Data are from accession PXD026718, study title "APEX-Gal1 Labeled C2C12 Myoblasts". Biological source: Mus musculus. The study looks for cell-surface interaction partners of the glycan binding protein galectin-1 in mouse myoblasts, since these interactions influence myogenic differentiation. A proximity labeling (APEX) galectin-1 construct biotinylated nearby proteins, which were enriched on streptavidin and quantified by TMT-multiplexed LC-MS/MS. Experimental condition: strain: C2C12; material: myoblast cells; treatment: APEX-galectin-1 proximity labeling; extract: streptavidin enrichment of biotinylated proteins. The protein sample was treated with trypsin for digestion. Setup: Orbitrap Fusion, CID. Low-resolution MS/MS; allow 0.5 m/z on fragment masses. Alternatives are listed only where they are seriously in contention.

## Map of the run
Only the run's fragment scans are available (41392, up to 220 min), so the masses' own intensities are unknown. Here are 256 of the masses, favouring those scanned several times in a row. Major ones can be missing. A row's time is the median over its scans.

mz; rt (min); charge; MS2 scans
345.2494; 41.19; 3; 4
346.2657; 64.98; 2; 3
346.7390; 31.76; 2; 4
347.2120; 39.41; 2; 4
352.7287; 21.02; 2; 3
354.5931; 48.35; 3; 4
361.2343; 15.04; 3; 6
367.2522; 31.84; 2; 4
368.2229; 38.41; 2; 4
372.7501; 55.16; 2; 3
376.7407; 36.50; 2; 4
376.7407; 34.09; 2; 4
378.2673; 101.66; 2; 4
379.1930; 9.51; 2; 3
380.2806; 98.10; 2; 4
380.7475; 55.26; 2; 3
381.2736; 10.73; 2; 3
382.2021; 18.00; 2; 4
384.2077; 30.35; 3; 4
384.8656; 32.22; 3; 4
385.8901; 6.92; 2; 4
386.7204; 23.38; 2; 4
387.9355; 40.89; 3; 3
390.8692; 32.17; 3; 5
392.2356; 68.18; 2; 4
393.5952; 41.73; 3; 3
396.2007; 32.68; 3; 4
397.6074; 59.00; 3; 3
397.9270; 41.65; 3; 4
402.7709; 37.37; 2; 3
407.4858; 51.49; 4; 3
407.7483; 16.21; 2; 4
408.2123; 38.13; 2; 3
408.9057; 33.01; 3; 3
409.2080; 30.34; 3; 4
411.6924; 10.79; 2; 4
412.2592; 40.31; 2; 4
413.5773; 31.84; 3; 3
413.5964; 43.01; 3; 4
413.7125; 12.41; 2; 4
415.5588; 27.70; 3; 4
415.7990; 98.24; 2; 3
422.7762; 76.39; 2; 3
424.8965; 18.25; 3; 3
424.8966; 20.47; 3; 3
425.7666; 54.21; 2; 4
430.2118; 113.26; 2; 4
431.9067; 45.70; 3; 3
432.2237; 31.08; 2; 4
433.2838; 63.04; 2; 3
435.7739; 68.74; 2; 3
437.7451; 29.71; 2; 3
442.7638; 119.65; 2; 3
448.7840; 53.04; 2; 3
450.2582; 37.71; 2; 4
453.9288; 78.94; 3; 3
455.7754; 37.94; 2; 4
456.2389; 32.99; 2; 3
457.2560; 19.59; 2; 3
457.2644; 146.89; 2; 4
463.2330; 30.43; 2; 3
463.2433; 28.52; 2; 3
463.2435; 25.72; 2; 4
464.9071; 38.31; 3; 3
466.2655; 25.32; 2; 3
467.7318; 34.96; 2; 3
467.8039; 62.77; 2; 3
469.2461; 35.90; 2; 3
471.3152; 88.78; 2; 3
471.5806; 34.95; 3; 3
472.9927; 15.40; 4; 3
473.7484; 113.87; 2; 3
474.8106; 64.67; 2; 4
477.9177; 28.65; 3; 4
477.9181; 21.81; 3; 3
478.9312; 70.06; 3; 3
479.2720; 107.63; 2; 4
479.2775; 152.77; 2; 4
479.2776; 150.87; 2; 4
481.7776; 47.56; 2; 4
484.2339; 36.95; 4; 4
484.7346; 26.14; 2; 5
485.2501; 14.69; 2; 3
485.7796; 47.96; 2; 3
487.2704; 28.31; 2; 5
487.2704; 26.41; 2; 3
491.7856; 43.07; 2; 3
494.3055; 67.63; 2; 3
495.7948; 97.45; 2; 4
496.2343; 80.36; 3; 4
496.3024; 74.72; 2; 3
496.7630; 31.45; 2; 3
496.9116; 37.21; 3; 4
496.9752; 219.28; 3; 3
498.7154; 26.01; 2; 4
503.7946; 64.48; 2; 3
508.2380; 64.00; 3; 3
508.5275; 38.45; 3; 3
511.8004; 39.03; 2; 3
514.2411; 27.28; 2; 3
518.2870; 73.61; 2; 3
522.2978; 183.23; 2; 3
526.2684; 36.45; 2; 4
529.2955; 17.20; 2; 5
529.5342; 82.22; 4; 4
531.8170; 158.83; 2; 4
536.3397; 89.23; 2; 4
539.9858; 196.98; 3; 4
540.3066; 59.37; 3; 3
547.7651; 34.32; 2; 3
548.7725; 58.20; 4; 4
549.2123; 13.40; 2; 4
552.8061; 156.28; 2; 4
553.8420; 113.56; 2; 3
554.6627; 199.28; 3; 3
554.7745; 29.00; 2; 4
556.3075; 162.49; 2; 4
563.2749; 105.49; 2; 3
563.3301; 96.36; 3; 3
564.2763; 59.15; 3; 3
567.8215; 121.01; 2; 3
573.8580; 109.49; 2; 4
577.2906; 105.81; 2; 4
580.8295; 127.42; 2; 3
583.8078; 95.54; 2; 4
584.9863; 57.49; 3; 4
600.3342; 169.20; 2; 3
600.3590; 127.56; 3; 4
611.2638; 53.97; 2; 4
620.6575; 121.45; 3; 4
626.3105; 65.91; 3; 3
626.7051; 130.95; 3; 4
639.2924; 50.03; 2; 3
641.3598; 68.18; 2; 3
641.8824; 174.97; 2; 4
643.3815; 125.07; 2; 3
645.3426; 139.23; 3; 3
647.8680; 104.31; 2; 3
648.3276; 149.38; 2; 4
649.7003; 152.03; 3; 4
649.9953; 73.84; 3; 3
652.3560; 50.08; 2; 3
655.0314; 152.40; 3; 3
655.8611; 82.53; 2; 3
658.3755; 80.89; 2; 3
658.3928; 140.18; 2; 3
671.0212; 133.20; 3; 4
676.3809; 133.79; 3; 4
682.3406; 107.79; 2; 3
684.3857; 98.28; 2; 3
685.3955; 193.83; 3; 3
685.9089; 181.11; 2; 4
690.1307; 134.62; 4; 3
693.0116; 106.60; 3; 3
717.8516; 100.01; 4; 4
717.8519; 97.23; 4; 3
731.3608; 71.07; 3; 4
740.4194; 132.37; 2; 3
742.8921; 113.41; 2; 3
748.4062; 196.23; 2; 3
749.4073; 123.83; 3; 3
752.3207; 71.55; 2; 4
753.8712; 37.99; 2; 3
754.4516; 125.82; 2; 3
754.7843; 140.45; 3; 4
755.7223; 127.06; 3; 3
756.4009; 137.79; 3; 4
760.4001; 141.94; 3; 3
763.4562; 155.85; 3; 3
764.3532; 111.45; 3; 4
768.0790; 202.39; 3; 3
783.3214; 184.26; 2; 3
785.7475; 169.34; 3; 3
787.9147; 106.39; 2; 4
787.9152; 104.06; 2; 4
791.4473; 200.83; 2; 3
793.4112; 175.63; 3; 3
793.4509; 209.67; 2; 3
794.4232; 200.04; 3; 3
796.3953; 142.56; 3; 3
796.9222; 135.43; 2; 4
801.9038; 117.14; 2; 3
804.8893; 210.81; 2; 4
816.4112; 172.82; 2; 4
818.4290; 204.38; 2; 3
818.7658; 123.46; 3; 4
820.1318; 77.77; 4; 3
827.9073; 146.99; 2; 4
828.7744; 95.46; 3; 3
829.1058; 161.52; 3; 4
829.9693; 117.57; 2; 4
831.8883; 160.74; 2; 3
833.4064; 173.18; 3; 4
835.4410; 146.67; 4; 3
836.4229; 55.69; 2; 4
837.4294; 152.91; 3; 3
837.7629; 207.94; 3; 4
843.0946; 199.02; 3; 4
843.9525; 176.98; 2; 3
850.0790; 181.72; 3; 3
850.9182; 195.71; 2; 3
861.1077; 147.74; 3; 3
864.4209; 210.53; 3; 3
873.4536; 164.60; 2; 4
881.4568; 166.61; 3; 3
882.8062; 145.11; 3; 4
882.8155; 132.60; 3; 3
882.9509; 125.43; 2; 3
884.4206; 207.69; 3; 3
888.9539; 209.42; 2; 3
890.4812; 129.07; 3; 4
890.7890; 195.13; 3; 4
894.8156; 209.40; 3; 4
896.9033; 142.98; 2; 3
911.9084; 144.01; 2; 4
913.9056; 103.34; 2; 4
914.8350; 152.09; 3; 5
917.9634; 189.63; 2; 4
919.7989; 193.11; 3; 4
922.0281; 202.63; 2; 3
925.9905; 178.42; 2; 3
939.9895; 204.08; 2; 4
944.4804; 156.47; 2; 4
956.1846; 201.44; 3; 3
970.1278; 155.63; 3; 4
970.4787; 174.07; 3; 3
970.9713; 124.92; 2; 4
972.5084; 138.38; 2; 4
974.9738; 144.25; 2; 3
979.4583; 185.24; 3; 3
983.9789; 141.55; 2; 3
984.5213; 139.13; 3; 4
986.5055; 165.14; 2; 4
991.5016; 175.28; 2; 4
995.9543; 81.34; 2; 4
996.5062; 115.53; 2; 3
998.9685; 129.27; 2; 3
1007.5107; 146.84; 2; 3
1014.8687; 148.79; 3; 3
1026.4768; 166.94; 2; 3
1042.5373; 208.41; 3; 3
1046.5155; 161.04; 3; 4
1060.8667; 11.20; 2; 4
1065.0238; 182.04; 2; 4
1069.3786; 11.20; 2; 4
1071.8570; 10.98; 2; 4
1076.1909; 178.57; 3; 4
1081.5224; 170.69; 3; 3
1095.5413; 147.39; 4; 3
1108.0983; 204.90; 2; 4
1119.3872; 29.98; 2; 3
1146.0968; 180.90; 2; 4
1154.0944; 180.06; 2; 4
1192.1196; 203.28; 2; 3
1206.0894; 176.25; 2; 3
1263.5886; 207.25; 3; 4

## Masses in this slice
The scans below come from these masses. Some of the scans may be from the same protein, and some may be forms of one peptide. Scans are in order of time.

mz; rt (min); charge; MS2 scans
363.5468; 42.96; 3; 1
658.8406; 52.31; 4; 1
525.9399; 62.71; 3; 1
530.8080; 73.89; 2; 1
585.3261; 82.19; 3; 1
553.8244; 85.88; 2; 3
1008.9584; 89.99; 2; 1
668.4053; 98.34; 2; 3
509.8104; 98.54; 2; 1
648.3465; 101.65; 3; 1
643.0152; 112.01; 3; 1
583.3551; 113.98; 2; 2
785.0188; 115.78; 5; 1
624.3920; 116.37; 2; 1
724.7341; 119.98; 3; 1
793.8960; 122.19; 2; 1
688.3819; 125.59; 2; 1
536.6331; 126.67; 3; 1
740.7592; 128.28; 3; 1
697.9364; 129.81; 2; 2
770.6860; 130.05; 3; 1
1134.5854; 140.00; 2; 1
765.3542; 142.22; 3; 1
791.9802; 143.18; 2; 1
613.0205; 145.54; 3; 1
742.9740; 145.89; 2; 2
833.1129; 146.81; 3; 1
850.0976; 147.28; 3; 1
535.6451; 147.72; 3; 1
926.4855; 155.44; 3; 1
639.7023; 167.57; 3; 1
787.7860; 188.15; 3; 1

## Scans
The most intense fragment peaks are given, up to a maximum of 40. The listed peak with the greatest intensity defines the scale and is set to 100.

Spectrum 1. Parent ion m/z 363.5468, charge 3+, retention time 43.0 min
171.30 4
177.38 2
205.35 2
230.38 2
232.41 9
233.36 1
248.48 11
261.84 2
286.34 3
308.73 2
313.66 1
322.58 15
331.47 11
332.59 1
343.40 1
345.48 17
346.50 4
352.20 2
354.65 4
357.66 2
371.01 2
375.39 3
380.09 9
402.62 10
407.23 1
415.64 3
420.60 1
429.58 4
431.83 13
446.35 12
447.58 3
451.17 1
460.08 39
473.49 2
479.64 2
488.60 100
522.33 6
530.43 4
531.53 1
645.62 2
Ranked matches: {"IGDK[TMT6plex]DVGR": "high, 99%"}
Source protein: Peptidyl-prolyl cis-trans isomerase C (Ppic, P30412)
Peak labels:
171.30 b(2)+
232.41 y(2)+
286.34 b(3)+
322.58 b(4)++
331.47 y(3)+
380.09 b(5)++
402.62 y(5)++
429.58 b(6)++
446.35 y(4)+
460.08 y(6)++
488.60 y(7)++

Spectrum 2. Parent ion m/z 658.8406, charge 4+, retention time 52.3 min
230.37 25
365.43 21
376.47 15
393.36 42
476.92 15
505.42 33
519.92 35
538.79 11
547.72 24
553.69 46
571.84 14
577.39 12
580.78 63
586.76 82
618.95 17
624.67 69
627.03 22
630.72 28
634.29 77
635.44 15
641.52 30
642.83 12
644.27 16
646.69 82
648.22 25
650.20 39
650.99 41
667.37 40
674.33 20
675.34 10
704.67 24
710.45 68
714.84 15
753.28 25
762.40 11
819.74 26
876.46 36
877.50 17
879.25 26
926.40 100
Ranked matches: {"[TMT6plex]-GSQGDSDGK[TMT6plex]HETVNQEEK[TMT6plex]": "high, 99%"}
Source protein: Ephrin-B1 (Efnb1, P52795)
Peak labels:
376.47 y(1)+
476.92 b(10)+++
505.42 y(2)+
519.92 b(11)+++
538.79 y(7)++
553.69 b(12)+++
586.76 y(11)+++ or b(13)+++
624.67 b(14)+++ or y(12)+++
634.29 y(3)+
635.44 y(3)+ iso1
667.37 b(15)+++
674.33 b(5)+
675.34 b(5)+ iso1
714.84 b(10)++
753.28 b(17)+++
762.40 y(4)+
876.46 y(5)+ or b(7)+
879.25 y(11)++ or b(13)++

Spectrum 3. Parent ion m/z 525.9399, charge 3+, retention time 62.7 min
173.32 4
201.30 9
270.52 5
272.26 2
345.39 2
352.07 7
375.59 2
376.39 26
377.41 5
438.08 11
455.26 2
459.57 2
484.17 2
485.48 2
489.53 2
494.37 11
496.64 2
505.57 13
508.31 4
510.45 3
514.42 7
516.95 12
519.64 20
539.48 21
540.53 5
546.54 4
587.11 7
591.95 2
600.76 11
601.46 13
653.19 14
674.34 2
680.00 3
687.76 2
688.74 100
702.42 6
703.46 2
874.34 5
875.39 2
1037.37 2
Ranked matches: {"AEAGRPYEYYK[TMT6plex]": "high, 98%"}
Source protein: Ephrin-B1 (Efnb1, P52795)
Peak labels:
173.32 a(2)+
201.30 b(2)+
270.52 y(2)++
272.26 b(3)+
352.07 y(3)++
376.39 y(1)+
377.41 y(1)+ iso1
438.08 b(8)++
485.48 b(5)+
510.45 b(9)-H2O++
519.64 b(9)++
539.48 y(2)+
540.53 y(2)+ iso1
546.54 y(6)++
600.76 b(10)++
653.19 y(8)++
688.74 y(9)++
702.42 y(3)+
703.46 y(3)+ iso1
874.34 b(8)+
875.39 b(8)+ iso1
1037.37 b(9)+

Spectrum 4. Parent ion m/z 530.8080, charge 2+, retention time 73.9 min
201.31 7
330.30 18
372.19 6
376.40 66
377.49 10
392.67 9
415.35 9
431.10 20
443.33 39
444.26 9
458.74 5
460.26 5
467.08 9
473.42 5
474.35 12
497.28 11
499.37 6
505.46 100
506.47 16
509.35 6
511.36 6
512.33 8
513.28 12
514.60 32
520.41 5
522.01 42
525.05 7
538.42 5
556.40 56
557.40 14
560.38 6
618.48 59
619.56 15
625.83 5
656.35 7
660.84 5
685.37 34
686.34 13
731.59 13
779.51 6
Ranked matches: {"AEEILEK[TMT6plex]": "high, 98%"}
Source protein: Large ribosomal subunit protein uL5 (Rpl11, Q9CXW4)
Peak labels:
201.31 b(2)+
330.30 b(3)+
376.40 y(1)+
377.49 y(1)+ iso1
415.35 a(4)+
431.10 y(5)++
443.33 b(4)+
444.26 b(4)+ iso1
505.46 y(2)+
506.47 y(2)+ iso1
522.01 p-H2O++
538.42 b(5)-H2O+
556.40 b(5)+
557.40 b(5)+ iso1
618.48 y(3)+
619.56 y(3)+ iso1
685.37 b(6)+
686.34 b(6)+ iso1
731.59 y(4)+

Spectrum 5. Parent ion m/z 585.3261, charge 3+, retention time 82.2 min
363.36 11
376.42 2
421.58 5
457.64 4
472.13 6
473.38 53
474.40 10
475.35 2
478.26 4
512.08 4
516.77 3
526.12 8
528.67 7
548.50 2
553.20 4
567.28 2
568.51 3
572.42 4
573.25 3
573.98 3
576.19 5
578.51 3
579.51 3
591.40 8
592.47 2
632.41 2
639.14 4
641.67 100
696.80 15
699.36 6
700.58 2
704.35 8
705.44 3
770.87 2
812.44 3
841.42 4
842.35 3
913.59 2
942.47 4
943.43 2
Ranked matches: {"K[TMT6plex]DPEITHLIDSTR": "fairly high, 95%"}
Source protein: Carboxypeptidase M (Cpm, Q80V42)
Peak labels:
363.36 y(3)+
473.38 b(2)+
474.40 b(2)+ iso1
478.26 y(4)+
526.12 b(7)++
591.40 y(5)+
592.47 y(5)+ iso1
641.67 y(11)++
696.80 b(10)++
699.36 b(4)+
704.35 y(6)+
705.44 y(6)+ iso1
812.44 b(5)+
841.42 y(7)+
842.35 y(7)+ iso1
913.59 b(6)+
942.47 y(8)+
943.43 y(8)+ iso1

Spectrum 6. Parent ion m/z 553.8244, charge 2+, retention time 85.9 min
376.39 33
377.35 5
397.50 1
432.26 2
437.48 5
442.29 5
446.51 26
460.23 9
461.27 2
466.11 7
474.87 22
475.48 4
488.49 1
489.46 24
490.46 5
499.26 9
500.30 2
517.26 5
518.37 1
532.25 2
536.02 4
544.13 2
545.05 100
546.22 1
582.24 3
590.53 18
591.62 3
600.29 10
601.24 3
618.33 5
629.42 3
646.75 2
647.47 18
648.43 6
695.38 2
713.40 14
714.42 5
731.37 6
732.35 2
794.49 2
Ranked matches: {"SQPFSALK[TMT6plex]": "high, 98%"}
Source protein: Carboxypeptidase M (Cpm, Q80V42)
Peak labels:
376.39 y(1)+
377.35 y(1)+ iso1
432.26 a(4)+
442.29 b(4)-H2O+
446.51 y(6)++
460.23 b(4)+
461.27 b(4)+ iso1
489.46 y(2)+
490.46 y(2)+ iso1
545.05 p-H2O++
600.29 b(6)-H2O+
618.33 b(6)+
629.42 y(4)-H2O+
647.47 y(4)+
648.43 y(4)+ iso1
713.40 b(7)-H2O+
731.37 b(7)+
732.35 b(7)+ iso1

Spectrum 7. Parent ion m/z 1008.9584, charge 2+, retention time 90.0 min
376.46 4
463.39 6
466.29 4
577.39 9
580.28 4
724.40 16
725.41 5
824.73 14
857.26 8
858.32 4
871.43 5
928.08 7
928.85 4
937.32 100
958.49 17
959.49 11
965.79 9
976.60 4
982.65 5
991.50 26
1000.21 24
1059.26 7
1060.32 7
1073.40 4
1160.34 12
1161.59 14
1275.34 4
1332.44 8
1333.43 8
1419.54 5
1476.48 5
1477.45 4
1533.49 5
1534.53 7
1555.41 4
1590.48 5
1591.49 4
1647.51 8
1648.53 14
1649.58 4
Ranked matches: {"SGPGAGGGGSGDSDSFFNSK[TMT6plex]": "high, 99%"}
Source protein: Ephrin-B1 (Efnb1, P52795)
Peak labels:
463.39 y(2)+
577.39 y(3)+
580.28 b(9)-H2O+
724.40 y(4)+
725.41 y(4)+ iso1
824.73 y(15)++
857.26 b(12)+
858.32 b(12)+ iso1
871.43 y(5)+
937.32 y(18)++
958.49 y(6)+
959.49 y(6)+ iso1
965.79 y(19)++
1059.26 b(14)+
1073.40 y(7)+
1160.34 y(8)+
1332.44 y(10)+
1333.43 y(10)+ iso1
1419.54 y(11)+
1476.48 y(12)+
1477.45 y(12)+ iso1
1533.49 y(13)+
1590.48 y(14)+
1591.49 y(14)+ iso1
1647.51 y(15)+

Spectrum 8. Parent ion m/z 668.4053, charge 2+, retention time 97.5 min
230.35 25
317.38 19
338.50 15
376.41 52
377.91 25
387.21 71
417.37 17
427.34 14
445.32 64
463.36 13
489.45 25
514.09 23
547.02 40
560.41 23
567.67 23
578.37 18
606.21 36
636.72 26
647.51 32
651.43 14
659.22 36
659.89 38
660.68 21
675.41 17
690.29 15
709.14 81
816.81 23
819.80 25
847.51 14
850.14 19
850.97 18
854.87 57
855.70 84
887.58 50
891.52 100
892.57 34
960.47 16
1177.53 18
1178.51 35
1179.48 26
Compared with scan 6, this peptide measures about 229.16 Da heavier. Recurring here: scan 6's y(1)+, y(2)+ and y(4)+. Moved by the same mass: that scan's b(6)+ to 847.51, b(7)+ to 960.47.
Ranked matches: {"[TMT6plex]-SQPFSALK[TMT6plex]": "high, 99%"}
Source protein: Carboxypeptidase M (Cpm, Q80V42)
Peak labels:
317.38 b(1)+
376.41 y(1)+
417.37 a(2)+
427.34 b(2)-H2O+
445.32 b(2)+
489.45 y(2)+
560.41 y(3)+
647.51 y(4)+
659.89 p-H2O++
847.51 b(6)+
891.52 y(6)+
892.57 y(6)+ iso1
960.47 b(7)+

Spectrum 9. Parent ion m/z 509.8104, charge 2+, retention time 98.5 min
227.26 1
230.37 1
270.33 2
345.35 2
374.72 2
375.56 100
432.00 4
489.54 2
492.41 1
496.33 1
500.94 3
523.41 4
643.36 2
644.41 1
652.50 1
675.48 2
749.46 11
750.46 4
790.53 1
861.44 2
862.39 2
Ranked matches: {"VGIPEFK[TMT6plex]": "high, 99%"}
Source protein: Carboxypeptidase M (Cpm, Q80V42)
Peak labels:
270.33 b(3)+
375.56 y(4)++
432.00 y(5)++
496.33 b(5)+
500.94 p-H2O++
523.41 y(2)+
643.36 b(6)+
652.50 y(3)+
749.46 y(4)+
750.46 y(4)+ iso1

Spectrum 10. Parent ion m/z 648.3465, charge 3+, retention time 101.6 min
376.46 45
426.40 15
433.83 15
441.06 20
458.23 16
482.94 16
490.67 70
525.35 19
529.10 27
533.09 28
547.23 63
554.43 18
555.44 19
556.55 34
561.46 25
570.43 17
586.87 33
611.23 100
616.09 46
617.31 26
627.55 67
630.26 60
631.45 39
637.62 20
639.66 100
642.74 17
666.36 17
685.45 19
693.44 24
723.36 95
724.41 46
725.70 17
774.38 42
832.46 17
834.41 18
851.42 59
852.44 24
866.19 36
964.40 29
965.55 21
Ranked matches: {"VIK[TMT6plex]DFM[Oxidation]IQGGDFTAR": "high, 99%"}
Source protein: Peptidyl-prolyl cis-trans isomerase C (Ppic, P30412)
Peak labels:
426.40 y(8)++
482.94 y(9)++
490.67 b(6)++
556.55 y(10)++
570.43 b(3)+
611.23 b(8)++
630.26 y(11)++
639.66 b(9)++
642.74 p-H2O+++
666.36 y(6)+
685.45 b(4)+
723.36 y(7)+
724.41 y(7)+ iso1
725.70 b(11)++
832.46 b(5)+
834.41 y(8)-NH3+
851.42 y(8)+
852.44 y(8)+ iso1
866.19 y(13)++
964.40 y(9)+
965.55 y(9)+ iso1

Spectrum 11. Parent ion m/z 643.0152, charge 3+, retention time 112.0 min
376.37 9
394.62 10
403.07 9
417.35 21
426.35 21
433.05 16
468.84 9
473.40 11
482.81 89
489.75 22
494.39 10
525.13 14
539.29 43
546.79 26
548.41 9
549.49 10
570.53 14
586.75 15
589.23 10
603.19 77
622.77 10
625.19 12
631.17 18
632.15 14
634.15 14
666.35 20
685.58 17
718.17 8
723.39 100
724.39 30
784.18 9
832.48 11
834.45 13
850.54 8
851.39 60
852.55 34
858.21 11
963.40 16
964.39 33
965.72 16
Compared with scan 10, the neutral mass is about 15.99 Da lighter. Shared peaks include that scan's b(4)+, b(5)+, y(6)+, y(7)+, y(8)+, y(8)++, y(9)+ and y(9)++. Moved by the same mass, divided by the ion's charge: that scan's b(8)++ to 603.19, y(10)++ to 548.41, y(13)++ to 858.21.
Ranked matches: {"VIK[TMT6plex]DFMIQGGDFTAR": "high, 99%"}
Source protein: Peptidyl-prolyl cis-trans isomerase C (Ppic, P30412)
Peak labels:
426.35 y(8)++
482.81 y(9)++
494.39 y(4)+
539.29 b(7)++ or y(10)-H2O++
548.41 y(10)++
570.53 b(3)+
603.19 b(8)++
666.35 y(6)+
685.58 b(4)+
723.39 y(7)+
724.39 y(7)+ iso1
832.48 b(5)+
851.39 y(8)+
852.55 y(8)+ iso1
858.21 y(13)++
963.40 b(6)+
964.39 y(9)+

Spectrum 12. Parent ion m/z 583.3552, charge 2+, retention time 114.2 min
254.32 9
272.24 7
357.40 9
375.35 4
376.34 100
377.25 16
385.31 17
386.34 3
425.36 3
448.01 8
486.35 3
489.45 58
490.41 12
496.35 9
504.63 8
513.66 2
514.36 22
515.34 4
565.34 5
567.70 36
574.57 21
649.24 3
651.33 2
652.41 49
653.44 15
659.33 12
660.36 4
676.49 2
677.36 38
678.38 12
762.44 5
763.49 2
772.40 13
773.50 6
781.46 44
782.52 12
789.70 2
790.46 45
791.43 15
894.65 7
Ranked matches: {"ASLIEYIK[TMT6plex]": "high, 99%"}
Source protein: Carboxypeptidase M (Cpm, Q80V42)
Peak labels:
254.32 b(3)-H2O+
272.24 b(3)+
376.34 y(1)+
377.25 y(1)+ iso1
385.31 b(4)+
386.34 b(4)+ iso1
448.01 y(5)++
486.35 a(5)+
489.45 y(2)+
490.41 y(2)+ iso1
496.35 b(5)-H2O+
504.63 y(6)++
514.36 b(5)+
515.34 b(5)+ iso1
574.57 p-H2O++
652.41 y(3)+
653.44 y(3)+ iso1
659.33 b(6)-H2O+
660.36 b(6)-H2O+ iso1
677.36 b(6)+
678.38 b(6)+ iso1
762.44 a(7)+
772.40 b(7)-H2O+
781.46 y(4)+
782.52 y(4)+ iso1
790.46 b(7)+
791.43 b(7)+ iso1
894.65 y(5)+

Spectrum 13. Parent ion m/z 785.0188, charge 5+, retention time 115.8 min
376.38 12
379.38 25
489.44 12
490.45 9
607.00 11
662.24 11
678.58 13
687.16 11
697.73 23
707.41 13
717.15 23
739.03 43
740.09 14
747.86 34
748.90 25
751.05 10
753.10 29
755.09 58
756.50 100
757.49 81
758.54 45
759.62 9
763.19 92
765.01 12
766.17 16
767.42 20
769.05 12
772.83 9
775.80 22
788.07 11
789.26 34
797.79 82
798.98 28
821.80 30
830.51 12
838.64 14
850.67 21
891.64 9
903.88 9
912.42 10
Ranked matches: {"LYLVRPEQAAAC[Carbamidomethyl]STVLDPNVLVTC[Carbamidomethyl]NK[TMT6plex]PHQEIR": "medium, 80%"}
Source protein: Ephrin-B1 (Efnb1, P52795), if the peptide is right
Peak labels:
489.44 b(4)+
607.00 b(11)++
687.16 b(12)++
755.09 y(17)+++
756.50 y(10)++
788.07 y(18)+++
830.51 b(15)++
850.67 y(20)+++

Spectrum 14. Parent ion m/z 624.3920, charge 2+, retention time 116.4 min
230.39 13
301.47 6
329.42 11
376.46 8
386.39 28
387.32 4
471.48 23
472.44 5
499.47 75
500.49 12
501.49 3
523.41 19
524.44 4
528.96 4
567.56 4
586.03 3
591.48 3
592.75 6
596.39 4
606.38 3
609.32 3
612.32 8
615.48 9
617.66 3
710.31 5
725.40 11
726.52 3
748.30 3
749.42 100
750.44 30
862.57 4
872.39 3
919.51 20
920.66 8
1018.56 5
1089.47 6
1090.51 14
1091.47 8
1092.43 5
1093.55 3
Compared with scan 9, the neutral mass is about 229.16 Da heavier. The peaks in common include that scan's y(2)+ and y(4)+. Shifted by that mass: scan 9's b(3)+ to 499.47, b(5)+ to 725.40.
Ranked matches: {"[TMT6plex]-VGIPEFK[TMT6plex]": "high, 99%"}
Source protein: Carboxypeptidase M (Cpm, Q80V42)
Peak labels:
301.47 a(1)+
329.42 b(1)+
376.46 y(1)+
386.39 b(2)+
387.32 b(2)+ iso1
471.48 a(3)+
499.47 b(3)+
500.49 b(3)+ iso1
523.41 y(2)+
524.44 y(2)+ iso1
596.39 b(4)+
615.48 p-H2O++
725.40 b(5)+
726.52 b(5)+ iso1
749.42 y(4)+
750.44 y(4)+ iso1
862.57 y(5)+
919.51 y(6)+
920.66 y(6)+ iso1

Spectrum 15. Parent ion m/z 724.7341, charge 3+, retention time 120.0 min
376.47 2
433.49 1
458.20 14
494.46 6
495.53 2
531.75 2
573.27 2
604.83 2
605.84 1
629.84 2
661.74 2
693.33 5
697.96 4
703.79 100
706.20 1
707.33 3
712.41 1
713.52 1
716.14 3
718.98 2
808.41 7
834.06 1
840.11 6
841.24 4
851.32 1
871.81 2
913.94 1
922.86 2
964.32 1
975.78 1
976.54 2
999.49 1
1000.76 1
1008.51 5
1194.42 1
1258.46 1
Ranked matches: {"[TMT6plex]-VIK[TMT6plex]DFM[Oxidation]IQGGDFTAR": "high, 99%"}
Source protein: Peptidyl-prolyl cis-trans isomerase C (Ppic, P30412)
Peak labels:
458.20 b(4)++
494.46 y(4)+
495.53 y(4)+ iso1
661.74 b(7)++
718.98 p-H2O+++
840.11 b(11)++

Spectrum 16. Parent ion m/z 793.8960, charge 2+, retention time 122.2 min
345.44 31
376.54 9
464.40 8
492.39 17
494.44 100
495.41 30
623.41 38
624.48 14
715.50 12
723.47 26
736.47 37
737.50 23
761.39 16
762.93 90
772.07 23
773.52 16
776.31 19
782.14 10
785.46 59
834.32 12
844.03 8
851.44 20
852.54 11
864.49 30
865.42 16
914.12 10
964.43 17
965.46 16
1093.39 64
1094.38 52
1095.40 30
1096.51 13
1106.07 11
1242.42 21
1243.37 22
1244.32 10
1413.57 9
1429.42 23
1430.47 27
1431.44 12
Relative to scan 11, the neutral mass is about 340.25 Da lighter. Recurring here: scan 11's y(4)+, y(7)+, y(8)+ and y(9)+. Moved by the same mass: scan 11's b(4)+ to 345.44 (b(1)+ here), b(5)+ to 492.39 (b(2)+ here), b(6)+ to 623.41 (b(3)+ here).
Ranked matches: {"[TMT6plex]-DFMIQGGDFTAR": "high, 99%"}
Source protein: Peptidyl-prolyl cis-trans isomerase C (Ppic, P30412)
Peak labels:
345.44 b(1)+
464.40 a(2)+
492.39 b(2)+
494.44 y(4)+
495.41 y(4)+ iso1
623.41 b(3)+
624.48 b(3)+ iso1
723.47 y(7)+
736.47 b(4)+
737.50 b(4)+ iso1
851.44 y(8)+
852.54 y(8)+ iso1
864.49 b(5)+
865.42 b(5)+ iso1
964.43 y(9)+
1093.39 b(8)+
1094.38 b(8)+ iso1
1242.42 y(11)+

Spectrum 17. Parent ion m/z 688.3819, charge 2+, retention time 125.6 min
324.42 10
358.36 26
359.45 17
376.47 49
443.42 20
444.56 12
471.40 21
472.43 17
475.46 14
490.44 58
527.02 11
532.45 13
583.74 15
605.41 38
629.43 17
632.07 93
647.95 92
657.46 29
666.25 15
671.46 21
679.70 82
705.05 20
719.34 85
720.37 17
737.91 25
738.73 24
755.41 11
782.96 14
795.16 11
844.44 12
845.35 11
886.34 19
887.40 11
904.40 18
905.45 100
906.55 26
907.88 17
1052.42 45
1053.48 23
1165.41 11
Ranked matches: {"LPLFWNDNK[TMT6plex]": "high, 99%"}
Source protein: Carboxypeptidase M (Cpm, Q80V42)
Peak labels:
324.42 b(3)+
358.36 y(1)-H2O+
376.47 y(1)+
471.40 b(4)+
490.44 y(2)+
527.02 y(6)++
605.41 y(3)+
632.07 y(8)++
657.46 b(5)+
679.70 p-H2O++
719.34 y(4)+
720.37 y(4)+ iso1
886.34 b(7)+
887.40 b(7)+ iso1
905.45 y(5)+
906.55 y(5)+ iso1
1052.42 y(6)+
1053.48 y(6)+ iso1

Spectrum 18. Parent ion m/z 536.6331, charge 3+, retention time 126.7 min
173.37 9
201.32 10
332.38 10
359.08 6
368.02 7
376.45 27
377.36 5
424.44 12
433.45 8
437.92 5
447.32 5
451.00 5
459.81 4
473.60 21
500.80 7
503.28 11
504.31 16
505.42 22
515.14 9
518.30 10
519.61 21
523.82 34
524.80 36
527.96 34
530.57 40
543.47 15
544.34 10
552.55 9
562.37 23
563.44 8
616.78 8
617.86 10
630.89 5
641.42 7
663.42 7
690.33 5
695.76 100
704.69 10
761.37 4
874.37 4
Ranked matches: {"TVENFVALATGEK[TMT6plex]": "high, 99%"}
Source protein: Peptidyl-prolyl cis-trans isomerase C (Ppic, P30412)
Peak labels:
173.37 a(2)+
201.32 b(2)+
332.38 y(4)++
368.02 y(5)++
376.45 y(1)+
377.36 y(1)+ iso1
424.44 y(6)++
437.92 b(8)++
451.00 y(7)-H2O++
459.81 y(7)++
473.60 b(9)++
505.42 y(2)+
515.14 b(10)-H2O++
523.82 b(10)++
530.57 p-H2O+++
543.47 b(11)-H2O++
552.55 b(11)++
562.37 y(3)+
563.44 y(3)+ iso1
616.78 b(12)++
663.42 y(4)+
690.33 b(6)+
695.76 y(11)-H2O++
704.69 y(11)++
761.37 b(7)+

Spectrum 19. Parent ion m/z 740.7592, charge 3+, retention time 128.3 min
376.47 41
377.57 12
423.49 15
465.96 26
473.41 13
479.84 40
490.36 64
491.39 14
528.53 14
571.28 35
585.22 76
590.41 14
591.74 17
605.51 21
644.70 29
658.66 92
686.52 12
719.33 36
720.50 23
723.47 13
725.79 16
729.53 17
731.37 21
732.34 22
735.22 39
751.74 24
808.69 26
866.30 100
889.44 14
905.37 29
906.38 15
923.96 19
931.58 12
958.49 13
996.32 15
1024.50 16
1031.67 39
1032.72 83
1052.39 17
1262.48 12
Relative to scan 17, the neutral mass is about 844.51 Da heavier. Recurring here: that scan's y(1)+, y(2)+, y(3)+, y(4)+, y(5)+ and y(6)+.
Ranked matches: {"[TMT6plex]-EEK[TMT6plex]LPLFWNDNK[TMT6plex]": "high, 99%"}
Source protein: Carboxypeptidase M (Cpm, Q80V42)
Peak labels:
376.47 y(1)+
377.57 y(1)+ iso1
423.49 b(3)++
479.84 b(4)++
490.36 y(2)+
491.39 y(2)+ iso1
528.53 b(5)++
585.22 b(6)++
605.51 y(3)+
658.66 b(7)++
719.33 y(4)+
751.74 b(8)++
808.69 b(9)++
866.30 b(10)++
905.37 y(5)+
906.38 y(5)+ iso1
931.58 y(11)++
958.49 b(4)+
1052.39 y(6)+
1262.48 y(8)+

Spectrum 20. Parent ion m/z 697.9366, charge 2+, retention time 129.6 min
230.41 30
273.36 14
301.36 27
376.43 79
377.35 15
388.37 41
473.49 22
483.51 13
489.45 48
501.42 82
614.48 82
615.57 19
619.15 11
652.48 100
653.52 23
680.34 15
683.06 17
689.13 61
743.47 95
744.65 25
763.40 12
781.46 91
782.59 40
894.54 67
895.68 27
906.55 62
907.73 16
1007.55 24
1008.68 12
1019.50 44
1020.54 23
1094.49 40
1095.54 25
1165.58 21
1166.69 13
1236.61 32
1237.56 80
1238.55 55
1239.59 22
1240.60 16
Relative to scan 12, this peptide measures about 229.16 Da heavier. Shared peaks include scan 12's y(1)+, y(2)+, y(3)+, y(4)+ and y(5)+. Moved by the same mass: scan 12's b(3)+ to 501.42, b(4)+ to 614.48, b(5)+ to 743.47, b(6)+ to 906.55, b(7)+ to 1019.50.
Ranked matches: {"[TMT6plex]-ASLIEYIK[TMT6plex]": "high, 99%"}
Source protein: Carboxypeptidase M (Cpm, Q80V42)
Peak labels:
273.36 a(1)+
301.36 b(1)+
376.43 y(1)+
377.35 y(1)+ iso1
388.37 b(2)+
473.49 a(3)+
483.51 b(3)-H2O+
489.45 y(2)+
501.42 b(3)+
614.48 b(4)+
615.57 b(4)+ iso1
652.48 y(3)+
653.52 y(3)+ iso1
689.13 p-H2O++
743.47 b(5)+
744.65 b(5)+ iso1
763.40 y(4)-H2O+
781.46 y(4)+
782.59 y(4)+ iso1
894.54 y(5)+
895.68 y(5)+ iso1
906.55 b(6)+
907.73 b(6)+ iso1
1007.55 y(6)+
1008.68 y(6)+ iso1
1019.50 b(7)+
1020.54 b(7)+ iso1
1094.49 y(7)+
1095.54 y(7)+ iso1

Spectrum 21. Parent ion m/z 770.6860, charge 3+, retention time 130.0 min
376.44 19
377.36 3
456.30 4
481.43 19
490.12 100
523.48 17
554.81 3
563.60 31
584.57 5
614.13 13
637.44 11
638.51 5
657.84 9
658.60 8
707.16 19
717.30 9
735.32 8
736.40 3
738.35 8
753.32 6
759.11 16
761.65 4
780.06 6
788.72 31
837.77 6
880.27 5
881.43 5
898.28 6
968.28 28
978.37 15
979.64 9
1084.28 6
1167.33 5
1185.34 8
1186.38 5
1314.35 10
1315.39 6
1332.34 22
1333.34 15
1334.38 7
Ranked matches: {"DGTGGM[Oxidation]SIYGETFPDENFK[TMT6plex]": "high, 99%"}
Source protein: Peptidyl-prolyl cis-trans isomerase C (Ppic, P30412)
Peak labels:
376.44 y(1)+
377.36 y(1)+ iso1
490.12 y(6)++
523.48 y(2)+
563.60 y(7)++
614.13 y(8)++
637.44 y(3)+
638.51 y(3)+ iso1
657.84 b(13)-H2O++
707.16 y(10)++
717.30 b(8)-H2O+
735.32 b(8)+
736.40 b(8)+ iso1
788.72 y(11)++
898.28 b(9)+
968.28 b(18)++
978.37 y(6)+
1084.28 b(11)+
1185.34 b(12)+
1186.38 b(12)+ iso1
1332.34 b(13)+
1333.34 b(13)+ iso1

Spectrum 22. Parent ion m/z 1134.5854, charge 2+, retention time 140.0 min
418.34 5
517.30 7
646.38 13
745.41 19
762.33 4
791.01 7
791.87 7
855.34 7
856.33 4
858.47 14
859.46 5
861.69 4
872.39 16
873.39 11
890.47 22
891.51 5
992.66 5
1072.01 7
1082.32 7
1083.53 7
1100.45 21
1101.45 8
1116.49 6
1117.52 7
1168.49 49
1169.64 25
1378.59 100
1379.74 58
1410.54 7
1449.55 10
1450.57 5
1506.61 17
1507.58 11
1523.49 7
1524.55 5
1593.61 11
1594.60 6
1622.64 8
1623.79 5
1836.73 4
Ranked matches: {"GQVFDQSGAPLPNVIVEVQDR": "high, 99%"}
Source protein: Carboxypeptidase M (Cpm, Q80V42)
Peak labels:
517.30 y(4)+
646.38 y(5)+
762.33 b(7)+
858.47 y(7)+
859.46 y(7)+ iso1
861.69 y(16)++
872.39 b(9)-H2O+
873.39 b(9)-H2O+ iso1
890.47 b(9)+
891.51 b(9)+ iso1
992.66 y(18)++
1082.32 b(11)-H2O+
1100.45 b(11)+
1101.45 b(11)+ iso1
1168.49 y(10)+
1169.64 y(10)+ iso1
1378.59 y(12)+
1379.74 y(12)+ iso1
1410.54 b(14)+
1449.55 y(13)+
1450.57 y(13)+ iso1
1506.61 y(14)+ or b(15)-NH3+
1523.49 b(15)+
1524.55 b(15)+ iso1
1593.61 y(15)+
1594.60 y(15)+ iso1
1622.64 b(16)+
1623.79 b(16)+ iso1
1836.73 y(17)+

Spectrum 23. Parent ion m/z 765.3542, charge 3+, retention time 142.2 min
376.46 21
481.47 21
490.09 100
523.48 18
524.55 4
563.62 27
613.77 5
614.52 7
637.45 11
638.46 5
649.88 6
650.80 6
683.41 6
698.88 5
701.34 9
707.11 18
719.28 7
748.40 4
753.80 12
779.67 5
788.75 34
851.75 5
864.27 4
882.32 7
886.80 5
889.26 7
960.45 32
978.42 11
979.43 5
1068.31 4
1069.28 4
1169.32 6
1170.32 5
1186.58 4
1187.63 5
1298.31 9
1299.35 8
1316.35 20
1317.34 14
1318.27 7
Relative to scan 21, this peptide measures about 16.00 Da lighter. Shared peaks include that scan's y(1)+, y(2)+, y(3)+, y(6)+, y(6)++, y(7)++, y(8)++ and y(11)++. Moved by the same mass: scan 21's b(8)+ to 719.28, b(9)+ to 882.32, b(11)+ to 1068.31, b(12)+ to 1169.32, b(13)+ to 1316.35.
Ranked matches: {"DGTGGMSIYGETFPDENFK[TMT6plex]": "fairly high, 90%"}
Source protein: Peptidyl-prolyl cis-trans isomerase C (Ppic, P30412)
Peak labels:
376.46 y(1)+
490.09 y(6)++
523.48 y(2)+
524.55 y(2)+ iso1
563.62 y(7)++
613.77 y(8)++
637.45 y(3)+
638.46 y(3)+ iso1
649.88 b(13)-H2O++
701.34 b(8)-H2O+
707.11 y(10)++ or b(14)++
719.28 b(8)+
748.40 y(4)-H2O+
788.75 y(11)++
882.32 b(9)+
978.42 y(6)+
979.43 y(6)+ iso1
1068.31 b(11)+
1169.32 b(12)+
1170.32 b(12)+ iso1
1316.35 b(13)+
1317.34 b(13)+ iso1

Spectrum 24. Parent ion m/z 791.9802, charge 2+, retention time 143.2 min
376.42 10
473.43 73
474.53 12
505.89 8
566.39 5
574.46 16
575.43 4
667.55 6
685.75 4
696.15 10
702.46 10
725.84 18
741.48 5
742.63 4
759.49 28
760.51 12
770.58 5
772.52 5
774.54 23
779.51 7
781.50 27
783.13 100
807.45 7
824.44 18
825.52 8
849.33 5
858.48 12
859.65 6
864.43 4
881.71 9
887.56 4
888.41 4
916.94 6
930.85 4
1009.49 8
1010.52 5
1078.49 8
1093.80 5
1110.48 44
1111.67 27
Ranked matches: {"NLWVLVVGQTPK[TMT6plex]": "high, 99%"}
Source protein: Carboxypeptidase M (Cpm, Q80V42)
Peak labels:
376.42 y(1)+
473.43 y(2)+
474.53 y(2)+ iso1
574.46 y(3)+
575.43 y(3)+ iso1
702.46 y(4)+
741.48 y(5)-H2O+
759.49 y(5)+
760.51 y(5)+ iso1
783.13 p-H2O++
807.45 b(7)-NH3+
824.44 b(7)+
825.52 b(7)+ iso1
858.48 y(6)+
859.65 y(6)+ iso1
864.43 b(8)-NH3+
881.71 b(8)+
1009.49 b(9)+
1010.52 b(9)+ iso1
1093.80 b(10)-NH3+
1110.48 b(10)+
1111.67 b(10)+ iso1

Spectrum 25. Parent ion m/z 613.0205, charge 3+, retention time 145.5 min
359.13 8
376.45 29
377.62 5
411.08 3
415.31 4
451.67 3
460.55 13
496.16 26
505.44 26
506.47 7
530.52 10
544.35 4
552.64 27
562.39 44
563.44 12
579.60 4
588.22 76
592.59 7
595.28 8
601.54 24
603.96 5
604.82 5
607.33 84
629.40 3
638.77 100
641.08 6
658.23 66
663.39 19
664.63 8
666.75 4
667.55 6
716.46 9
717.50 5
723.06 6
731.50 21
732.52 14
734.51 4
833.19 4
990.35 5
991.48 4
Compared with scan 18, the neutral mass is about 229.16 Da heavier. The peaks in common include that scan's y(1)+, y(2)+, y(3)+ and y(4)+. Moved by the same mass, divided by the ion's charge: scan 18's b(8)++ to 552.64, b(9)++ to 588.22, b(10)++ to 638.77, b(12)++ to 731.50.
Ranked matches: {"[TMT6plex]-TVENFVALATGEK[TMT6plex]": "high, 99%"}
Source protein: Peptidyl-prolyl cis-trans isomerase C (Ppic, P30412)
Peak labels:
376.45 y(1)+
377.62 y(1)+ iso1
460.55 b(6)++
496.16 b(7)++
505.44 y(2)+
506.47 y(2)+ iso1
544.35 y(3)-H2O+
552.64 b(8)++
562.39 y(3)+
563.44 y(3)+ iso1
588.22 b(9)++
607.33 p-H2O+++
629.40 b(10)-H2O++
638.77 b(10)++
658.23 b(11)-H2O++
663.39 y(4)+
716.46 y(5)-H2O+
731.50 b(12)++
734.51 y(5)+

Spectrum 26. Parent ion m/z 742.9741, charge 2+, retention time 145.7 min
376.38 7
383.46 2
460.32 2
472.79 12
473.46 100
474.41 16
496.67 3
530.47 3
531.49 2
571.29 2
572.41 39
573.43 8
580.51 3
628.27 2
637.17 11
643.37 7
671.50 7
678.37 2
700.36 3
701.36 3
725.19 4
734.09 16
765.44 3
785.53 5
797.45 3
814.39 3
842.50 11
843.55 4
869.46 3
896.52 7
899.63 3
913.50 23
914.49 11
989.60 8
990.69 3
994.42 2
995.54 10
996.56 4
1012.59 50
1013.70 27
Ranked matches: {"IVIGLFGNVVPK[TMT6plex]": "high, 99%"}
Source protein: Peptidyl-prolyl cis-trans isomerase C (Ppic, P30412)
Peak labels:
376.38 y(1)+
473.46 y(2)+
474.41 y(2)+ iso1
572.41 y(3)+
573.43 y(3)+ iso1
580.51 y(9)++
637.17 y(10)++
643.37 b(6)+
671.50 y(4)+
700.36 b(7)+
734.09 p-H2O++
785.53 y(5)+
797.45 b(8)-NH3+
814.39 b(8)+
842.50 y(6)+
843.55 y(6)+ iso1
896.52 b(9)-NH3+
913.50 b(9)+
914.49 b(9)+ iso1
989.60 y(7)+
990.69 y(7)+ iso1
995.54 b(10)-NH3+
996.56 b(10)-NH3+ iso1
1012.59 b(10)+
1013.70 b(10)+ iso1

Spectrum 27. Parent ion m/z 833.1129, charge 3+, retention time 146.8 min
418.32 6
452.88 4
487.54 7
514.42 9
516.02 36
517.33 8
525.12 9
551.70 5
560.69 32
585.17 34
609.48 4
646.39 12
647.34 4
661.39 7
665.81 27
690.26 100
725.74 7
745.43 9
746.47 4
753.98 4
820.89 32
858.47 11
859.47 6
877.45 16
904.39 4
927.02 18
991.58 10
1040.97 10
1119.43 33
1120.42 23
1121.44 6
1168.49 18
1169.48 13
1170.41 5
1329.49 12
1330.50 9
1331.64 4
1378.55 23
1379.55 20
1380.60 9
Against scan 22, this peptide measures about 229.16 Da heavier. The peaks in common include scan 22's y(4)+, y(5)+, y(7)+, y(10)+ and y(12)+. Moved by the same mass: that scan's b(7)+ to 991.58, b(9)+ to 1119.43, b(11)+ to 1329.49.
Ranked matches: {"[TMT6plex]-GQVFDQSGAPLPNVIVEVQDR": "high, 99%"}
Source protein: Carboxypeptidase M (Cpm, Q80V42)
Peak labels:
418.32 y(3)+
452.88 b(6)++
514.42 b(3)+
517.33 y(4)+
525.12 b(8)++
560.69 b(9)++
585.17 y(10)++
646.39 y(5)+
647.34 y(5)+ iso1
661.39 b(4)+
665.81 b(11)++
690.26 y(12)++
725.74 y(13)++
745.43 y(6)+
746.47 y(6)+ iso1
753.98 y(14)++
820.89 b(14)++
858.47 y(7)+
859.47 y(7)+ iso1
877.45 b(15)++
904.39 b(6)+
991.58 b(7)+
1040.97 b(18)++
1119.43 b(9)+
1120.42 b(9)+ iso1
1168.49 y(10)+
1169.48 y(10)+ iso1
1329.49 b(11)+
1330.50 b(11)+ iso1
1378.55 y(12)+
1379.55 y(12)+ iso1

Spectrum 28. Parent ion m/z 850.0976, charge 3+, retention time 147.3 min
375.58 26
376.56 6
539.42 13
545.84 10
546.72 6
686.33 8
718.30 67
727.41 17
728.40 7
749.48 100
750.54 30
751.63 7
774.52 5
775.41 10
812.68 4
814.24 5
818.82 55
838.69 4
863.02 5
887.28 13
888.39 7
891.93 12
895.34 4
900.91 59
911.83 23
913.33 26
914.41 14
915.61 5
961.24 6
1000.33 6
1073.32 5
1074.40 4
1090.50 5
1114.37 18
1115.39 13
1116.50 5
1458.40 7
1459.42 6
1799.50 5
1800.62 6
Ranked matches: {"WQPDSISVSNPSC[Carbamidomethyl]PMIPLYK[TMT6plex]": "high, 99%"}
Source protein: Carboxypeptidase M (Cpm, Q80V42)
Peak labels:
375.58 y(4)++
539.42 y(2)+
545.84 y(7)++
718.30 y(10)++
727.41 b(6)+
728.40 b(6)+ iso1
749.48 y(4)+
750.54 y(4)+ iso1
814.24 b(7)+
818.82 y(12)++
895.34 b(8)-H2O+
911.83 y(14)++
913.33 b(8)+
914.41 b(8)+ iso1
1000.33 b(9)+
1090.50 y(7)+
1114.37 b(10)+
1115.39 b(10)+ iso1
1458.40 b(13)+
1459.42 b(13)+ iso1

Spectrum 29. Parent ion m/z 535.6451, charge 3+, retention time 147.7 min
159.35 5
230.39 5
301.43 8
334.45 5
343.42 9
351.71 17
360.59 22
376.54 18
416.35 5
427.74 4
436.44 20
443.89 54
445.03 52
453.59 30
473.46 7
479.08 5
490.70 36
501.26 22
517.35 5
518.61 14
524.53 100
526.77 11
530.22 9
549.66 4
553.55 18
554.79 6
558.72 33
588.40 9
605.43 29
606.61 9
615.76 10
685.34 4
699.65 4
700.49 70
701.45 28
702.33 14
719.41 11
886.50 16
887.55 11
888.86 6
Compared with scan 17, the neutral mass is about 229.16 Da heavier. The peaks in common include scan 17's y(1)+, y(2)+, y(3)+, y(4)+ and y(6)++. Shifted by that mass: scan 17's b(3)+ to 553.55, b(4)+ to 700.49, b(5)+ to 886.50.
Ranked matches: {"[TMT6plex]-LPLFWNDNK[TMT6plex]": "high, 99%"}
Source protein: Carboxypeptidase M (Cpm, Q80V42)
Peak labels:
159.35 immonium W
343.42 b(1)+
360.59 y(4)++
376.54 y(1)+
443.89 b(5)++
453.59 y(5)++
473.46 y(2)-NH3+
490.70 y(2)+
501.26 b(6)++
526.77 y(6)++
549.66 b(7)-H2O++
553.55 b(3)+
558.72 b(7)++
588.40 y(3)-NH3+
605.43 y(3)+
606.61 y(3)+ iso1
615.76 b(8)++
700.49 b(4)+
701.45 b(4)+ iso1
719.41 y(4)+
886.50 b(5)+
887.55 b(5)+ iso1

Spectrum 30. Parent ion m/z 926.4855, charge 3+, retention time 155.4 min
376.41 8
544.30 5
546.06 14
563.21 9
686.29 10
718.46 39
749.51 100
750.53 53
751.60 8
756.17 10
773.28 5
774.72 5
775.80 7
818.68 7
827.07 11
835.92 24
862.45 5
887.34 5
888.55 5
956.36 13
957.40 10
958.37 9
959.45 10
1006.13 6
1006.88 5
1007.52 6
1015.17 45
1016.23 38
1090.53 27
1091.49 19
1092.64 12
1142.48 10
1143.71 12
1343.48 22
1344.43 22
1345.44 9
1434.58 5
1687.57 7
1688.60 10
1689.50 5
Compared with scan 28, this peptide measures about 229.16 Da heavier. The peaks in common include that scan's y(4)+, y(7)+, y(7)++ and y(12)++. Moved by the same mass: scan 28's b(6)+ to 956.36, b(8)+ to 1142.48, b(10)+ to 1343.48, b(13)+ to 1687.57.
Ranked matches: {"[TMT6plex]-WQPDSISVSNPSC[Carbamidomethyl]PMIPLYK[TMT6plex]": "high, 99%"}
Source protein: Carboxypeptidase M (Cpm, Q80V42)
Peak labels:
376.41 y(1)+
544.30 b(2)+
546.06 y(7)++
749.51 y(4)+
750.53 y(4)+ iso1
756.17 b(4)+
774.72 y(11)++
818.68 y(12)++
862.45 y(5)+
956.36 b(6)+
957.40 b(6)+ iso1
959.45 y(15)-NH3++ or y(15)-H2O++
1006.13 b(16)-H2O++
1015.17 b(16)++
1090.53 y(7)+
1091.49 y(7)+ iso1
1142.48 b(8)+
1343.48 b(10)+
1344.43 b(10)+ iso1
1434.58 y(10)+
1687.57 b(13)+

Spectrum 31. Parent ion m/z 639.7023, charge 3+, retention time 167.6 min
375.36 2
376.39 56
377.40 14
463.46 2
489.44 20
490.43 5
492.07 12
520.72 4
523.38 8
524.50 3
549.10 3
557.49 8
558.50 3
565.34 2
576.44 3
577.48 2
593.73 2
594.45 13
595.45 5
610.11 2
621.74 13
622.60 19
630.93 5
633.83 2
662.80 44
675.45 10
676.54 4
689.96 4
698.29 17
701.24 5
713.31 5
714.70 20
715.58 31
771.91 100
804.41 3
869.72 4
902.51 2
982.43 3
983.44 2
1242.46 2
Ranked matches: {"[TMT6plex]-QPETLAIMEWLK[TMT6plex]": "high, 99%"}
Source protein: Carboxypeptidase M (Cpm, Q80V42)
Peak labels:
376.39 y(1)+
377.40 y(1)+ iso1
489.44 y(2)+
490.43 y(2)+ iso1
492.07 b(7)++
557.49 b(8)++
621.74 b(9)++
675.45 y(3)+
676.54 y(3)+ iso1
714.70 b(10)++
771.91 b(11)++
804.41 y(4)+
869.72 b(6)+

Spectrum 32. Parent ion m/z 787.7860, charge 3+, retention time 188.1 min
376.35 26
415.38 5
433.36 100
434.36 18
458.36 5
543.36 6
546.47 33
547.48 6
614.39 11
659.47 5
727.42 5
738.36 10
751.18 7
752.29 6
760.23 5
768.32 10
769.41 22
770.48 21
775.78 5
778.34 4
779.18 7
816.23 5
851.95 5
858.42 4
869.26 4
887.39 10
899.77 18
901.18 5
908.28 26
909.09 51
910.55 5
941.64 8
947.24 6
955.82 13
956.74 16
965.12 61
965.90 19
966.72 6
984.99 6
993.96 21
Ranked matches: {"SVENLATATTTLTSLAQLLGK[TMT6plex]": "fairly high, 90%"}
Source protein: GPI-anchor transamidase component PIGS (Pigs, Q6PD26)
Peak labels:
376.35 y(1)+
415.38 y(2)-H2O+
433.36 y(2)+
434.36 y(2)+ iso1
543.36 b(5)+
546.47 y(3)+
547.48 y(3)+ iso1
614.39 b(6)+
659.47 y(4)+
738.36 y(12)++
769.41 b(8)-NH3+
851.95 b(17)++
887.39 b(9)+
899.77 b(18)-H2O++
901.18 y(16)-H2O++
965.12 b(19)++
993.96 b(20)++

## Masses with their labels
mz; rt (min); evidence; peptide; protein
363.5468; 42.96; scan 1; IGDK[TMT6plex]DVGR; Ppic
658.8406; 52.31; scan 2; [TMT6plex]-GSQGDSDGK[TMT6plex]HETVNQEEK[TMT6plex]; Efnb1
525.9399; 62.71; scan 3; AEAGRPYEYYK[TMT6plex]; Efnb1
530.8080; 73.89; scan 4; AEEILEK[TMT6plex]; Rpl11
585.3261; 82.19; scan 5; K[TMT6plex]DPEITHLIDSTR; Cpm
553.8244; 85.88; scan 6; SQPFSALK[TMT6plex]; Cpm
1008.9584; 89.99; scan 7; SGPGAGGGGSGDSDSFFNSK[TMT6plex]; Efnb1
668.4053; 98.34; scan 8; [TMT6plex]-SQPFSALK[TMT6plex]; Cpm
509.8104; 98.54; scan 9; VGIPEFK[TMT6plex]; Cpm
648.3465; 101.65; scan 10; VIK[TMT6plex]DFM[Oxidation]IQGGDFTAR; Ppic
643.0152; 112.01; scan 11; VIK[TMT6plex]DFMIQGGDFTAR; Ppic
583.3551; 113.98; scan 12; ASLIEYIK[TMT6plex]; Cpm
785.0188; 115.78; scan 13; LYLVRPEQAAAC[Carbamidomethyl]STVLDPNVLVTC[Carbamidomethyl]NK[TMT6plex]PHQEIR (uncertain); Efnb1, if the peptide is right
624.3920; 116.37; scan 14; [TMT6plex]-VGIPEFK[TMT6plex]; Cpm
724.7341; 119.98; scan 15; [TMT6plex]-VIK[TMT6plex]DFM[Oxidation]IQGGDFTAR; Ppic
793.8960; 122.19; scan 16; [TMT6plex]-DFMIQGGDFTAR; Ppic
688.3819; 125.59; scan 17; LPLFWNDNK[TMT6plex]; Cpm
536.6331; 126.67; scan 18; TVENFVALATGEK[TMT6plex]; Ppic
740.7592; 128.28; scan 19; [TMT6plex]-EEK[TMT6plex]LPLFWNDNK[TMT6plex]; Cpm
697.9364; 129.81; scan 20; [TMT6plex]-ASLIEYIK[TMT6plex]; Cpm
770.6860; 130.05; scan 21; DGTGGM[Oxidation]SIYGETFPDENFK[TMT6plex]; Ppic
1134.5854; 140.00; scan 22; GQVFDQSGAPLPNVIVEVQDR; Cpm
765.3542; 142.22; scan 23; DGTGGMSIYGETFPDENFK[TMT6plex]; Ppic
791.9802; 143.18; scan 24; NLWVLVVGQTPK[TMT6plex]; Cpm
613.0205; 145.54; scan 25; [TMT6plex]-TVENFVALATGEK[TMT6plex]; Ppic
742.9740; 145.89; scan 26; IVIGLFGNVVPK[TMT6plex]; Ppic
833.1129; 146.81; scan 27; [TMT6plex]-GQVFDQSGAPLPNVIVEVQDR; Cpm
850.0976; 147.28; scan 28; WQPDSISVSNPSC[Carbamidomethyl]PMIPLYK[TMT6plex]; Cpm
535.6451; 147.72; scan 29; [TMT6plex]-LPLFWNDNK[TMT6plex]; Cpm
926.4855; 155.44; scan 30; [TMT6plex]-WQPDSISVSNPSC[Carbamidomethyl]PMIPLYK[TMT6plex]; Cpm
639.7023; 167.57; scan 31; [TMT6plex]-QPETLAIMEWLK[TMT6plex]; Cpm
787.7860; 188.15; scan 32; SVENLATATTTLTSLAQLLGK[TMT6plex]; Pigs

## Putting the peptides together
- Scans 1, 10, 11, 15, 16, 18, 21, 23, 25 and 26: 6 peptides of Peptidyl-prolyl cis-trans isomerase C (Ppic, P30412). These scans cover residues 46-78 and 90-123 of its 212 residues.
- Scans 2, 3 and 7: 3 peptides of Ephrin-B1 (Efnb1, P52795). These scans cover residues 67-77 and 199-236 of its 345 residues. Scan 13 may belong here too.
- Scans 5, 6, 8, 9, 12, 14, 17, 19, 20, 22, 24, 27, 28, 29, 30 and 31: 10 peptides of Carboxypeptidase M (Cpm, Q80V42). These scans cover residues 56-67, 71-77, 106-118, 168-179, 290-309, 317-337, 382-389 and 398-417 of its 443 residues.